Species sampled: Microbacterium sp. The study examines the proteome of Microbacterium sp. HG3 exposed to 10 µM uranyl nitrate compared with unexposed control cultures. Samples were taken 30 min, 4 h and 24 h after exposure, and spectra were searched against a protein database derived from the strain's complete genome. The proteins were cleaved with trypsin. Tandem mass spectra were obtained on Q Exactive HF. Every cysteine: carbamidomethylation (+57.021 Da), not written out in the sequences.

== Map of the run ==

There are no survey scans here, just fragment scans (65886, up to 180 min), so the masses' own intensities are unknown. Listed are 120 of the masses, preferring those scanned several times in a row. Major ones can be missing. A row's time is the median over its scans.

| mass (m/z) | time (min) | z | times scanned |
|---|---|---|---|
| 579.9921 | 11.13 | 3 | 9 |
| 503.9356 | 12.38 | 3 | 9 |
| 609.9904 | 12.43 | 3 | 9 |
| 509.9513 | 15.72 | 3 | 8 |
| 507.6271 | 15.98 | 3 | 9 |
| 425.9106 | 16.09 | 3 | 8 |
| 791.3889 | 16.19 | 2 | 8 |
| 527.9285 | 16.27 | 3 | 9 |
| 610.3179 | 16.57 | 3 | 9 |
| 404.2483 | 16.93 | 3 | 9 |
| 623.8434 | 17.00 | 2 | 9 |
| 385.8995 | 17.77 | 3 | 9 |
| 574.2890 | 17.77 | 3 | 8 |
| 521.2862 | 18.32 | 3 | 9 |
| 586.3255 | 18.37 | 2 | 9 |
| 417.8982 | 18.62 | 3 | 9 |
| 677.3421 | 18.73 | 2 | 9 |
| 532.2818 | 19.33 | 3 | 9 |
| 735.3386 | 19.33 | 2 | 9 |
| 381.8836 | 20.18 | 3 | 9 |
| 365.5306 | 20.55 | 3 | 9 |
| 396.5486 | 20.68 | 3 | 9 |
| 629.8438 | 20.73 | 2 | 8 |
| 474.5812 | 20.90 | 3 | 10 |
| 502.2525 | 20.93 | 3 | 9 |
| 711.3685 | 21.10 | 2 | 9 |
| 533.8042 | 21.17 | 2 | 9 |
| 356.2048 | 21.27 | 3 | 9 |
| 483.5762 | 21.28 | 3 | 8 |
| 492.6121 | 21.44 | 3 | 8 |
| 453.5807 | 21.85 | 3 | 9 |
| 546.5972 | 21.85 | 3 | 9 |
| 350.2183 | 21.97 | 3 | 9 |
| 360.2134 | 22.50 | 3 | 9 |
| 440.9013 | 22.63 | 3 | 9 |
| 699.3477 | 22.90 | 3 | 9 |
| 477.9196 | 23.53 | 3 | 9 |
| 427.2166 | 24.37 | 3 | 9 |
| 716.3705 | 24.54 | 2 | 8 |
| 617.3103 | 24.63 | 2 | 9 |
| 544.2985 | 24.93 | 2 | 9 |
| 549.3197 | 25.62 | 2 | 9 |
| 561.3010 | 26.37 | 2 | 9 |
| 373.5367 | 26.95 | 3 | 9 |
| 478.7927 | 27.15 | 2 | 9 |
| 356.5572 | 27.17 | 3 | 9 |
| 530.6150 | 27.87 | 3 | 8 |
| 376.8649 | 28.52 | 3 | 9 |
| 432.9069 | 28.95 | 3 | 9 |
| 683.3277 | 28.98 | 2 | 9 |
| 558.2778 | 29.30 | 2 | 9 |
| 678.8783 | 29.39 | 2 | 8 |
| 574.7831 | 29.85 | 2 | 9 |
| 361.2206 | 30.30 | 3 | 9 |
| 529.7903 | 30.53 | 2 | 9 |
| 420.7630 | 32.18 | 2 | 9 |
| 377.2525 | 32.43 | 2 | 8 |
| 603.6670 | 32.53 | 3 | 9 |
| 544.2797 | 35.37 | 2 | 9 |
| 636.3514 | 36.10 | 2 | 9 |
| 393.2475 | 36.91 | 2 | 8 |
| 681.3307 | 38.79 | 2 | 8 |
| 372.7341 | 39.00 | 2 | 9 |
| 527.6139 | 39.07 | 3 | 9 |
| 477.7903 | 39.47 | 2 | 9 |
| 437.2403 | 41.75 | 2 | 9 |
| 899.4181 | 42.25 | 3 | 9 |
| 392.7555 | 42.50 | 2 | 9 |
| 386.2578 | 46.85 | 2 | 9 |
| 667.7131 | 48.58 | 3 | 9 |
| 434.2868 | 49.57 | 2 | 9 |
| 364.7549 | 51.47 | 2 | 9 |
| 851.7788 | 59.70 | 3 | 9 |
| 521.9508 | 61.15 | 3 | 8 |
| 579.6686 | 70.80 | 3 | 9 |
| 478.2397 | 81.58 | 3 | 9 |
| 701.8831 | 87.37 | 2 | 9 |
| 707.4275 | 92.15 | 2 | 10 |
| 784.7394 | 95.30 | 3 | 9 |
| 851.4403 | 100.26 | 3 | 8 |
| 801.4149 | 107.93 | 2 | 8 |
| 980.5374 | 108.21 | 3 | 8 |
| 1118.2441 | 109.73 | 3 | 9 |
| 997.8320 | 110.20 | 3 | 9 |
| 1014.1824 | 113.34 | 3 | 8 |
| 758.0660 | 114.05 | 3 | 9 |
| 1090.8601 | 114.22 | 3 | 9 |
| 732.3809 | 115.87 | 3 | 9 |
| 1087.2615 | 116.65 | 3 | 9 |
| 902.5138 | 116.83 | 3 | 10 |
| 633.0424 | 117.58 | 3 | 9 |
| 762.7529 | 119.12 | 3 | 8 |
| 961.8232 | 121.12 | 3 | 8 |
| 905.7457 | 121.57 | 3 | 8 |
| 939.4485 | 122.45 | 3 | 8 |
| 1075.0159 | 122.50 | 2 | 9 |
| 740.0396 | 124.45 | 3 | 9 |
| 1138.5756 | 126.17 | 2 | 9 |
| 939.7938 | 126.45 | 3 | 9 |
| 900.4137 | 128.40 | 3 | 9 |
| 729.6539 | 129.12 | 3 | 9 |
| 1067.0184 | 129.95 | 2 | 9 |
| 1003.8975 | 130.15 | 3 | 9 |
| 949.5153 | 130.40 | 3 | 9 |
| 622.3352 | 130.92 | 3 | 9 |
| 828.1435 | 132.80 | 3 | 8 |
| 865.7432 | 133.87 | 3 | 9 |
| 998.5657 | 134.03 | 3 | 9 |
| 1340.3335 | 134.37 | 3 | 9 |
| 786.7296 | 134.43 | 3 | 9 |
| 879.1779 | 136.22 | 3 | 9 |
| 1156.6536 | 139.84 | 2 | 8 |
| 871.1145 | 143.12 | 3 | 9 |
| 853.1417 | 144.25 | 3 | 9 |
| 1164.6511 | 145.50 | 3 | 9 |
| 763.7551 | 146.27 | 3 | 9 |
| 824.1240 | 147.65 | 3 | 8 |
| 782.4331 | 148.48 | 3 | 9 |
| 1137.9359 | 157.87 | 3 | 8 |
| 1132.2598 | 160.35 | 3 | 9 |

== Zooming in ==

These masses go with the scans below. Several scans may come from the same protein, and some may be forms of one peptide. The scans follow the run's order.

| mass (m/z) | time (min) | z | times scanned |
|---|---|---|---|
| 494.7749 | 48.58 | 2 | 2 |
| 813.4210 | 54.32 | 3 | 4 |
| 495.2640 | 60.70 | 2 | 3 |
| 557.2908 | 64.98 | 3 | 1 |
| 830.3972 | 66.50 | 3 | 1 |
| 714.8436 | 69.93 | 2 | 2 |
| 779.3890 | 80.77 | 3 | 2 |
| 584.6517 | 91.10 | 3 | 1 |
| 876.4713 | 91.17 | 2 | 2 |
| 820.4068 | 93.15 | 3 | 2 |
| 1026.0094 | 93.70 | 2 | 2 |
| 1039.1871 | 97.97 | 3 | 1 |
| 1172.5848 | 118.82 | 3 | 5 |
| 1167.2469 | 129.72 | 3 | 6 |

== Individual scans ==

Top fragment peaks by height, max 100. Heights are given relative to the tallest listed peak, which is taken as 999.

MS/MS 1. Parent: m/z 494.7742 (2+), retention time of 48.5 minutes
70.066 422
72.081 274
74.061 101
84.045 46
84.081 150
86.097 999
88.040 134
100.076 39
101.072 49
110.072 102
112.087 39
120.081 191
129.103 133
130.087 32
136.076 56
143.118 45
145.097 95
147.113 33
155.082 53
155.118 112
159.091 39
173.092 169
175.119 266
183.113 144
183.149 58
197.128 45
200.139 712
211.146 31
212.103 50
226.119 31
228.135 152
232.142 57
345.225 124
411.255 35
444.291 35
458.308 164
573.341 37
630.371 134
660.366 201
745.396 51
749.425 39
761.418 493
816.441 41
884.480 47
Annotation: 74.061 [imm. T], 86.097 [imm. L/I], 88.040 [imm. D], 112.087 [imm. R-NH3], 175.119 [y1], 200.139 [a2], 228.135 [b2], 232.142 [y2], 345.225 [y3], 458.308 [y4], 573.341 [y5], 660.366 [y6], 761.418 [y7]
Proposed peptide: NLTSDLIGR
Confidence: 99%
Source protein: Deoxyguanosinetriphosphate triphosphohydrolase (F6W70_09465, A0AAD4A0A5, Microbacterium maritypicum)

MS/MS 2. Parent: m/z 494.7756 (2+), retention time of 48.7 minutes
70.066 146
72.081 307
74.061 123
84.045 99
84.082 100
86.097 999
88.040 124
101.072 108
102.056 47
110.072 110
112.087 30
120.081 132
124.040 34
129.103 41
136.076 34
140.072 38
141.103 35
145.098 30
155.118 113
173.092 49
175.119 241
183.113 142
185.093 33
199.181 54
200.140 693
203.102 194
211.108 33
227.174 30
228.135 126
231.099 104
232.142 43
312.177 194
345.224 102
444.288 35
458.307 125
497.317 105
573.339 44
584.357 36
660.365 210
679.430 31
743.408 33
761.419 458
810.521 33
The same precursor as scan 1 and at about the same time. The peaks in common include that scan's b2, y1, y2, y3, y4, y5, y6 and y7.
Annotation: 74.061 [imm. T], 86.097 [imm. L/I], 88.040 [imm. D], 112.087 [imm. R-NH3], 175.119 [y1], 199.181 [int LI-CO], 200.140 [a2], 211.108 [b2-NH3], 227.174 [int LI], 228.135 [b2], 232.142 [y2], 345.224 [y3], 458.307 [y4], 573.339 [y5], 660.365 [y6], 743.408 [y7-H2O], 761.419 [y7]
Proposed peptide: NLTSDLIGR
Confidence: 99%
Source protein: Deoxyguanosinetriphosphate triphosphohydrolase (F6W70_09465, A0AAD4A0A5, Microbacterium maritypicum)

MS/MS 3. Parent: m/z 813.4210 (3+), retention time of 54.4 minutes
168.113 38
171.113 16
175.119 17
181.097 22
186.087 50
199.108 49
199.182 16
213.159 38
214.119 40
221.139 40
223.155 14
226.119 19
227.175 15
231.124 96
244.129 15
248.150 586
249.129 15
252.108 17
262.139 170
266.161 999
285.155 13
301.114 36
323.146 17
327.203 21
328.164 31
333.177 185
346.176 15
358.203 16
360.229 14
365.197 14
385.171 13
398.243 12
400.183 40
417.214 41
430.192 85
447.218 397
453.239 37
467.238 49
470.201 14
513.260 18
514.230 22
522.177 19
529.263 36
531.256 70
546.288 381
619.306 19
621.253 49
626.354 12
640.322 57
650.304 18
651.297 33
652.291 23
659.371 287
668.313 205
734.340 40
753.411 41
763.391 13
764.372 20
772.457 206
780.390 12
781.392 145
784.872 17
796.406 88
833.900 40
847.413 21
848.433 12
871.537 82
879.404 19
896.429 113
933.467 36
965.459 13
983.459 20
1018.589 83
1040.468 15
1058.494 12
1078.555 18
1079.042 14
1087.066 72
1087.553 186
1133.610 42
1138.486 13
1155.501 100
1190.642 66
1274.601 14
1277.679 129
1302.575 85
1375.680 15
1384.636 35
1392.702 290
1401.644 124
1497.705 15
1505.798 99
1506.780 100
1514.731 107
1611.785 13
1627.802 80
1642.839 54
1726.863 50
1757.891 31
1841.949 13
Annotation: 171.113 [int PT-CO], 181.097 [int PT-H2O], 186.087 [int AN], 199.108 [int PT], 199.182 [int II-CO], 213.159 [int VI], 214.119 [int VN], 227.175 [int II], 244.129 [y2-H2O], 248.150 [b2-H2O], 252.108 [int NH], 262.139 [y2], 266.161 [b2], 285.155 [int VNA], 301.114 [int NAD], 323.146 [int ANH], 327.203 [int KPT], 328.164 [int PTF-H2O], 333.177 [y3], 346.176 [int PTF], 360.229 [int FVI], 398.243 [int IVNA], 400.183 [int VNAD], 417.214 [int PTFA], 430.192 [y4-NH3], 447.218 [y4], 467.238 [b8 2+], 529.263 [y5-NH3], 531.256 [int PTFAN], 546.288 [y5], 659.371 [y6], 668.313 [int PTFANH], 772.457 [y7], 796.406 [b7], 833.900 [b15 2+], 933.467 [b8], 1018.589 [y9], 1133.610 [y10], 1190.642 [y11], 1277.679 [y12], 1375.680 [y13-NH3], 1392.702 [y13], 1505.798 [y14], 1642.839 [y15]
Proposed peptide: HKPTFANHIDSGDFVIIVNADK
Confidence: 99%

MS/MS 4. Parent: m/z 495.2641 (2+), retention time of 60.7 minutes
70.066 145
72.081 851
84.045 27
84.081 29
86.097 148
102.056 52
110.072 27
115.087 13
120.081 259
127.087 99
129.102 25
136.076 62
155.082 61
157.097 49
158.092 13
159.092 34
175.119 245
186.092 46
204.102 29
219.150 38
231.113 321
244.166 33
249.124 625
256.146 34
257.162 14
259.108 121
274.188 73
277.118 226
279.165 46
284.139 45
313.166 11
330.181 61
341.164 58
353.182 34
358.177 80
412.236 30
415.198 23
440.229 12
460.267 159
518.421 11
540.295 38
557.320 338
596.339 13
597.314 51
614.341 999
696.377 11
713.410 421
Annotation: 70.066 [imm. P], 72.081 [imm. V], 84.045 [imm. E-H2O], 102.056 [a1], 120.081 [imm. F], 127.087 [int GP-CO], 129.102 [int VG-CO], 155.082 [int GP], 157.097 [int VG], 158.092 [y1-NH3], 159.092 [imm. W], 175.119 [y1], 249.124 [a2], 256.146 [int PW-CO], 257.162 [y2-NH3], 259.108 [b2-H2O], 274.188 [y2], 277.118 [b2], 279.165 [y4 2+], 284.139 [int PW], 341.164 [int GPW], 358.177 [b3-H2O], 415.198 [b4-H2O], 440.229 [int VGPW], 460.267 [y3], 540.295 [y4-NH3], 557.320 [y4], 597.314 [y5-NH3], 614.341 [y5], 696.377 [y6-NH3], 713.410 [y6]
Proposed peptide: EFVGPWVR
Confidence: 99%
Source protein: SGNH/GDSL hydrolase family protein (PWF71_08345, A0AAJ5VEG2, Microbacterium maritypicum)

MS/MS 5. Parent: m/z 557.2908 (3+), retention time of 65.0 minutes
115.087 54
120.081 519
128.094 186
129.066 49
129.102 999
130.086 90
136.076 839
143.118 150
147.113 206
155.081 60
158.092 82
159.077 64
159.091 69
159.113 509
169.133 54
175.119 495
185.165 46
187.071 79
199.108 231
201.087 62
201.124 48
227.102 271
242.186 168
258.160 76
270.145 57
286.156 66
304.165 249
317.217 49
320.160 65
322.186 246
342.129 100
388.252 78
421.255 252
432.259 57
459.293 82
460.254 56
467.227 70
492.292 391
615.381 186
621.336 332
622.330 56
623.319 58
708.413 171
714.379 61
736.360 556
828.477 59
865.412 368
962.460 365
Annotation: 120.081 [imm. F], 136.076 [imm. Y], 158.092 [y1-NH3], 175.119 [y1], 199.108 [int PE-CO], 201.087 [int EA], 227.102 [int PE], 242.186 [b2], 304.165 [int FGV], 320.160 [int GVY], 322.186 [y2], 342.129 [int PED], 421.255 [y3], 432.259 [int KFGV], 467.227 [int FGVY], 492.292 [y4], 621.336 [y5], 708.413 [b6], 736.360 [y6], 865.412 [y7], 962.460 [y8]
Proposed peptide: LKFGVYPEDEAVFR
Confidence: 99%
Source protein: Deoxyguanosinetriphosphate triphosphohydrolase (F6W70_09465, A0AAD4A0A5, Microbacterium maritypicum)

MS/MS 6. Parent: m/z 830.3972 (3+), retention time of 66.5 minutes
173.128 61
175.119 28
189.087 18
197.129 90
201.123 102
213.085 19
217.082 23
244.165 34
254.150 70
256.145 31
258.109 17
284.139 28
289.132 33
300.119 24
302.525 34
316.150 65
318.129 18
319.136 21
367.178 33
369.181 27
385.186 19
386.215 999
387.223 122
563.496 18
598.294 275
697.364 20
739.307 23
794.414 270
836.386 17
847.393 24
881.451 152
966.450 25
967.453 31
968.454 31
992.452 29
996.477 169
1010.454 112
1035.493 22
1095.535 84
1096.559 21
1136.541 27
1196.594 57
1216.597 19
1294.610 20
Annotation: 173.128 [int SL-CO], 175.119 [y1], 197.129 [int PV], 201.123 [int SL], 213.085 [int PD], 244.165 [a3], 254.150 [b3-H2O], 256.145 [int PW-CO], 284.139 [int PW], 289.132 [int CK], 300.119 [int DSP], 316.150 [int SLD], 367.178 [int PWT-H2O], 369.181 [b4-H2O], 385.186 [int PWT], 386.215 [y4], 598.294 [y6], 697.364 [y7], 794.414 [y8], 847.393 [b8], 881.451 [y9], 992.452 [b9-H2O], 996.477 [y10], 1010.454 [b9], 1095.535 [y11], 1196.594 [y12]
Proposed peptide: ASLDATCKYPWTVDSPVPDPGGR
Confidence: 99%
Source protein: Deoxyguanosinetriphosphate triphosphohydrolase (F6W70_09465, A0AAD4A0A5, Microbacterium maritypicum)

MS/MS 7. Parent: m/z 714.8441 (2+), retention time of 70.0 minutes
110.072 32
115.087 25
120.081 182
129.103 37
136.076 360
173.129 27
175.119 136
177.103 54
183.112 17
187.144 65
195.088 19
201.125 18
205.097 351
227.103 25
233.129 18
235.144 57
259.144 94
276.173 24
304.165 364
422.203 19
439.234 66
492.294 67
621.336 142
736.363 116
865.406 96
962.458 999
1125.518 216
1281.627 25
Compared with scan 5, this peptide measures about 241.18 Da lighter. Recurring here: that scan's y1, y4, y5, y6, y7 and y8.
Annotation: 120.081 [imm. F], 136.076 [imm. Y], 175.119 [y1], 177.103 [a2], 205.097 [b2], 227.103 [int PE], 276.173 [a3], 304.165 [b3], 492.294 [y4], 621.336 [y5], 736.363 [y6], 865.406 [y7], 962.458 [y8], 1125.518 [y9]
Proposed peptide: FGVYPEDEAVFR
Confidence: 99%
Source protein: Deoxyguanosinetriphosphate triphosphohydrolase (F6W70_09465, A0AAD4A0A5, Microbacterium maritypicum)

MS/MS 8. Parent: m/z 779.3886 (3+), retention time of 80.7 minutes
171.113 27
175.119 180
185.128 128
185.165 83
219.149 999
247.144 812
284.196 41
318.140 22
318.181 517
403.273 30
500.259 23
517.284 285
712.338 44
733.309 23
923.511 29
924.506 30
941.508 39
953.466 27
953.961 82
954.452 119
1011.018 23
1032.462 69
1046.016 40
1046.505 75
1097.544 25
Annotation: 171.113 [int VA], 175.119 [y1], 185.128 [int AI], 219.149 [a2], 247.144 [b2], 284.196 [int VAI], 318.181 [b3], 500.259 [y4-NH3], 517.284 [y4], 712.338 [y6-NH3], 923.511 [y8-H2O], 941.508 [y8]
Proposed peptide: FVAIGDSFTEGVGDVLPDGRER
Confidence: 90%
Source protein: SGNH/GDSL hydrolase family protein (PWF71_08345, A0AAJ5VEG2, Microbacterium maritypicum)

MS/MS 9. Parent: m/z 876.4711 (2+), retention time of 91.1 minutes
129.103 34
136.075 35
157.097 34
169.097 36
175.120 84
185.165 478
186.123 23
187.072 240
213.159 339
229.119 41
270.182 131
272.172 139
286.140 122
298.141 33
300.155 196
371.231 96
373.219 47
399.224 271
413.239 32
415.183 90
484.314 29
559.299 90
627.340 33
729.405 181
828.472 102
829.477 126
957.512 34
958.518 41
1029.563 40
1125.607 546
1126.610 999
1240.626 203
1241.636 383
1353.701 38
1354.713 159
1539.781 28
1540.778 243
Annotation: 129.103 [int VG-CO], 157.097 [int VG], 169.097 [int PA], 175.120 [y1], 185.165 [a2], 187.072 [int GE], 213.159 [b2], 229.119 [int ID], 270.182 [b3], 272.172 [y2], 286.140 [int VGE], 298.141 [int PAE], 300.155 [int GEI], 371.231 [a4], 373.219 [y3], 399.224 [b4], 415.183 [int GEID], 559.299 [y4], 627.340 [b6], 729.405 [y6], 828.472 [y7], 957.512 [y8], 958.518 [y8 M+1], 1125.607 [y10], 1240.626 [y11], 1539.781 [y14]
Proposed peptide: LVGEIDPAEVGIWTPR
Confidence: 99%
Source protein: Deoxyguanosinetriphosphate triphosphohydrolase (F6W70_09465, A0AAD4A0A5, Microbacterium maritypicum)

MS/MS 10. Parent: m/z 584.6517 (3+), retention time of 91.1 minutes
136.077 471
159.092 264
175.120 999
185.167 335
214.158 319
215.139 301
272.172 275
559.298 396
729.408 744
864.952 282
Same neutral mass as scan 9, at another charge and at about the same time. Shared peaks include that scan's y1, y2, y4 and y6.
Annotation: 159.092 [imm. W], 175.120 [y1], 185.167 [a2], 272.172 [y2], 559.298 [y4], 729.408 [y6]
Proposed peptide: LVGEIDPAEVGIWTPR
Confidence: 90%
Source protein: Deoxyguanosinetriphosphate triphosphohydrolase (F6W70_09465, A0AAD4A0A5, Microbacterium maritypicum)

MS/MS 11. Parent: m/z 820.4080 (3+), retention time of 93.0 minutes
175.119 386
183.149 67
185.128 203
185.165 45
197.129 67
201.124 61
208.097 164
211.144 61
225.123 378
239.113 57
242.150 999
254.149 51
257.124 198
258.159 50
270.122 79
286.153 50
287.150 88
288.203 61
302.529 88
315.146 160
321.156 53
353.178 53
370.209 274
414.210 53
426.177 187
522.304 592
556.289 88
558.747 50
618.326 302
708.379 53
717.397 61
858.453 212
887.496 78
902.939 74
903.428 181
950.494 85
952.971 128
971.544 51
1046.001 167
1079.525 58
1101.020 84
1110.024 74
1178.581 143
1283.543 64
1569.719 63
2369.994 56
Annotation: 175.119 [y1], 185.128 [int LA], 225.123 [b2-NH3], 242.150 [b2], 257.124 [int QQ], 258.159 [int TR], 286.153 [int WV], 287.150 [int QW-CO], 315.146 [int QW], 321.156 [y2-NH3], 370.209 [b3], 522.304 [y4], 556.289 [b4], 903.428 [b15-NH3 2+], 950.494 [y8], 1101.020 [y18-NH3 2+]
Proposed peptide: IQQWVGYDFTRDELADALYR
Confidence: 90%
Source protein: Deoxyguanosinetriphosphate triphosphohydrolase (F6W70_09465, A0AAD4A0A5, Microbacterium maritypicum)

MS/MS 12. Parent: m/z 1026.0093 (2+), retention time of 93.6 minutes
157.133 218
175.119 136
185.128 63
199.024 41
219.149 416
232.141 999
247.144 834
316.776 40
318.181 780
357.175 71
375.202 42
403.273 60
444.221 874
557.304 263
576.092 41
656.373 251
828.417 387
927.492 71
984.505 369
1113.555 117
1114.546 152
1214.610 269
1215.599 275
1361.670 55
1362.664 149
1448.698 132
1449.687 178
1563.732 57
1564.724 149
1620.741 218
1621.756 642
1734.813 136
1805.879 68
Against scan 8, the neutral mass is about 285.14 Da lighter. Recurring here: scan 8's b2, b3 and y1. Moved by the same mass: that scan's y4 to 232.141 (y2 here), y8 to 656.373 (y6 here).
Annotation: 157.133 [int AI-CO], 175.119 [y1], 185.128 [int AI], 219.149 [a2], 232.141 [y2], 247.144 [b2], 318.181 [b3], 357.175 [int AIGD], 444.221 [y4], 557.304 [y5], 656.373 [y6], 828.417 [y8], 927.492 [y9], 984.505 [y10], 1113.555 [y11], 1214.610 [y12], 1361.670 [y13], 1448.698 [y14], 1563.732 [y15], 1620.741 [y16]
Proposed peptide: FVAIGDSFTEGVGDVLPDGR
Confidence: 99%
Source protein: SGNH/GDSL hydrolase family protein (PWF71_08345, A0AAJ5VEG2, Microbacterium maritypicum)

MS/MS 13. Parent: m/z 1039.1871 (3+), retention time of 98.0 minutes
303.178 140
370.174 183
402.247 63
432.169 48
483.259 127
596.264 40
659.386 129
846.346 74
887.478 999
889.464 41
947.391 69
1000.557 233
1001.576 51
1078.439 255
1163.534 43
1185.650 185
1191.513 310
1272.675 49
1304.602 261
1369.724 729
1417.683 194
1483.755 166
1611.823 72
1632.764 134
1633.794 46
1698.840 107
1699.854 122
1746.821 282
Annotation: 303.178 [y2], 370.174 [int ANPS], 402.247 [y3], 432.169 [b3], 483.259 [int PSGQL], 596.264 [b10 2+], 659.386 [y6], 846.346 [b7], 887.478 [y8], 947.391 [b8], 1000.557 [y9], 1078.439 [b9], 1185.650 [y11], 1191.513 [b10], 1272.675 [y12], 1304.602 [b11], 1369.724 [y13], 1417.683 [b12], 1483.755 [y14], 1611.823 [y16], 1632.764 [b15], 1698.840 [y17], 1699.854 [y17 M+1], 1746.821 [b16]
Proposed peptide: RCDEEGVTMILLSGANPSGQLPMGSLVQR
Confidence: 99%
Source protein: SGNH/GDSL hydrolase family protein (PWF71_08345, A0AAJ5VEG2, Microbacterium maritypicum)

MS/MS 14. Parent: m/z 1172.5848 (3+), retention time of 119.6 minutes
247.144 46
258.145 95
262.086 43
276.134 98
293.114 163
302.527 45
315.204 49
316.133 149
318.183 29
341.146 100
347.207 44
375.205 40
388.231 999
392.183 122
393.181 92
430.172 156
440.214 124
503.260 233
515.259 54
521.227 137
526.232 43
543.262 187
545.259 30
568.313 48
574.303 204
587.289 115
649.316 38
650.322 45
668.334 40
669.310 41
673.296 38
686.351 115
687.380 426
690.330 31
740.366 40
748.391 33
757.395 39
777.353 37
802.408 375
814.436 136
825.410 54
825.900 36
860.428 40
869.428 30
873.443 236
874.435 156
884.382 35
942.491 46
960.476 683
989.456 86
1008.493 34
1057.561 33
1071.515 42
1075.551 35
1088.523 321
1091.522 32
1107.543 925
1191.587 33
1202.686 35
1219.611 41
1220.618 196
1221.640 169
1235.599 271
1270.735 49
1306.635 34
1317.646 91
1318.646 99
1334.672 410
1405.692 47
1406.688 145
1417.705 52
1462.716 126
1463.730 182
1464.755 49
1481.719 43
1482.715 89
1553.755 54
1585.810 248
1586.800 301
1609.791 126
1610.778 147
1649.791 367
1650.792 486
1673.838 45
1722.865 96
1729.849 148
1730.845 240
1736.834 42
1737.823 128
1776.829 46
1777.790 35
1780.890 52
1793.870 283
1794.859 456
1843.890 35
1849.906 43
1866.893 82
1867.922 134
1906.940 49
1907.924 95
Annotation: 247.144 [int VF], 258.145 [int EK], 262.086 [int M(ox)N], 276.134 [int AGF], 293.114 [int YE], 316.133 [int PAM(ox)], 318.183 [int FVA], 341.146 [int PEN], 375.205 [int NLF], 388.231 [y4], 392.183 [b3], 440.214 [int PENV], 503.260 [y5], 521.227 [b4], 543.262 [int PAM(ox)NL], 574.303 [y6], 649.316 [b5], 686.351 [int PENVFV], 687.380 [y7], 690.330 [int PAM(ox)NLF], 802.408 [y8], 825.410 [y16 2+], 873.443 [y9], 960.476 [y10], 989.456 [b8], 1071.515 [b9-NH3], 1088.523 [b9], 1091.522 [b20 2+], 1107.543 [y11], 1220.618 [y12], 1235.599 [b10], 1317.646 [b11-NH3], 1318.646 [b11-NH3 M+1], 1334.672 [b11], 1405.692 [b12], 1406.688 [b26-NH3 2+], 1417.705 [y14-CH4SO], 1462.716 [b13], 1463.730 [b13 M+1], 1481.719 [y14], 1553.755 [y30-H2O 2+], 1609.791 [b14], 1649.791 [y16], 1650.792 [y16 M+1], 1722.865 [b15], 1729.849 [y18-CH4SO], 1730.845 [y18-CH4SO M+1], 1736.834 [y17], 1776.829 [y18-NH3], 1793.870 [y18], 1794.859 [y18 M+1], 1849.906 [b17-NH3], 1866.893 [b17], 1906.940 [y19]
Proposed peptide: DLYEKPENVFVAGFIGSPAM(ox)NLFSADLADGGVR
Confidence: 90%

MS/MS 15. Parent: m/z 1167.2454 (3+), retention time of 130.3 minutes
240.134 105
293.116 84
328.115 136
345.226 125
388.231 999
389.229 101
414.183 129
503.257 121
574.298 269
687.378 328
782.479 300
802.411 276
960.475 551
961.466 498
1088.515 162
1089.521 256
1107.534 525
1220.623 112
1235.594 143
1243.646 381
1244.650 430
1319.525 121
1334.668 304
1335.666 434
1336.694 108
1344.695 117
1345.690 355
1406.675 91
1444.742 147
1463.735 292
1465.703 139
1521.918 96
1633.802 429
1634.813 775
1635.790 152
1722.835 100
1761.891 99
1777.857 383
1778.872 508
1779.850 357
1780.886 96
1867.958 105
Relative to scan 14, the neutral mass is about 16.02 Da lighter. Recurring here: scan 14's y4, y5, y6, y7, y8, y10, y11 and y12. Shifted by that mass: that scan's y14 to 1465.703, y16 to 1633.802, y18 to 1777.857.
Annotation: 293.116 [int YE], 388.231 [y4], 414.183 [int PAMN], 503.257 [y5], 574.298 [y6], 687.378 [y7], 802.411 [y8], 960.475 [y10], 1088.515 [b9], 1089.521 [y11-H2O], 1107.534 [y11], 1220.623 [y12], 1235.594 [b10], 1334.668 [b11], 1335.666 [b11 M+1], 1463.735 [b27 2+], 1465.703 [y14], 1633.802 [y16], 1634.813 [y16 M+1], 1761.891 [b16-H2O], 1777.857 [y18], 1778.872 [y18 M+1]
Proposed peptide: DLYEKPENVFVAGFIGSPAMNLFSADLADGGVR
Confidence: 90%

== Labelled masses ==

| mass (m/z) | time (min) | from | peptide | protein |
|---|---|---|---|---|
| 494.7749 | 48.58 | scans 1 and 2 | NLTSDLIGR | Deoxyguanosinetriphosphate triphosphohydrolase (A0AAD4A0A5) |
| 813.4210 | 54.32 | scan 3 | HKPTFANHIDSGDFVIIVNADK | - |
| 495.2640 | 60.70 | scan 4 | EFVGPWVR | SGNH/GDSL hydrolase family protein (A0AAJ5VEG2) |
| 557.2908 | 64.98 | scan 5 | LKFGVYPEDEAVFR | Deoxyguanosinetriphosphate triphosphohydrolase (A0AAD4A0A5) |
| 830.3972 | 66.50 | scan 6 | ASLDATCKYPWTVDSPVPDPGGR | Deoxyguanosinetriphosphate triphosphohydrolase (A0AAD4A0A5) |
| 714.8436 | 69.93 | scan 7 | FGVYPEDEAVFR | Deoxyguanosinetriphosphate triphosphohydrolase (A0AAD4A0A5) |
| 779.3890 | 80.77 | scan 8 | FVAIGDSFTEGVGDVLPDGRER | SGNH/GDSL hydrolase family protein (A0AAJ5VEG2) |
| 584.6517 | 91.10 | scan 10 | LVGEIDPAEVGIWTPR | Deoxyguanosinetriphosphate triphosphohydrolase (A0AAD4A0A5) |
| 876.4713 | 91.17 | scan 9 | LVGEIDPAEVGIWTPR | Deoxyguanosinetriphosphate triphosphohydrolase (A0AAD4A0A5) |
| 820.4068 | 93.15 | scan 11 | IQQWVGYDFTRDELADALYR | Deoxyguanosinetriphosphate triphosphohydrolase (A0AAD4A0A5) |
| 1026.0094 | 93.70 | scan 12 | FVAIGDSFTEGVGDVLPDGR | SGNH/GDSL hydrolase family protein (A0AAJ5VEG2) |
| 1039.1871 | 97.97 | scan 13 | RCDEEGVTMILLSGANPSGQLPMGSLVQR | SGNH/GDSL hydrolase family protein (A0AAJ5VEG2) |
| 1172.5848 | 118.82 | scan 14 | DLYEKPENVFVAGFIGSPAM(ox)NLFSADLADGGVR | - |
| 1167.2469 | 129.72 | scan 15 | DLYEKPENVFVAGFIGSPAMNLFSADLADGGVR | - |

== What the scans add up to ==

- Scans 1, 2, 5, 6, 7, 9, 10 and 11: 6 peptides of Deoxyguanosinetriphosphate triphosphohydrolase (F6W70_09465, A0AAD4A0A5, Microbacterium maritypicum). These scans cover residues 158-194, 252-271, 294-302 and 426-441 of its 461 residues.
- Scans 4, 8, 12 and 13: 4 peptides of SGNH/GDSL hydrolase family protein (PWF71_08345, A0AAJ5VEG2, Microbacterium maritypicum). These scans cover residues 6-27, 105-133 and 219-226 of its 251 residues.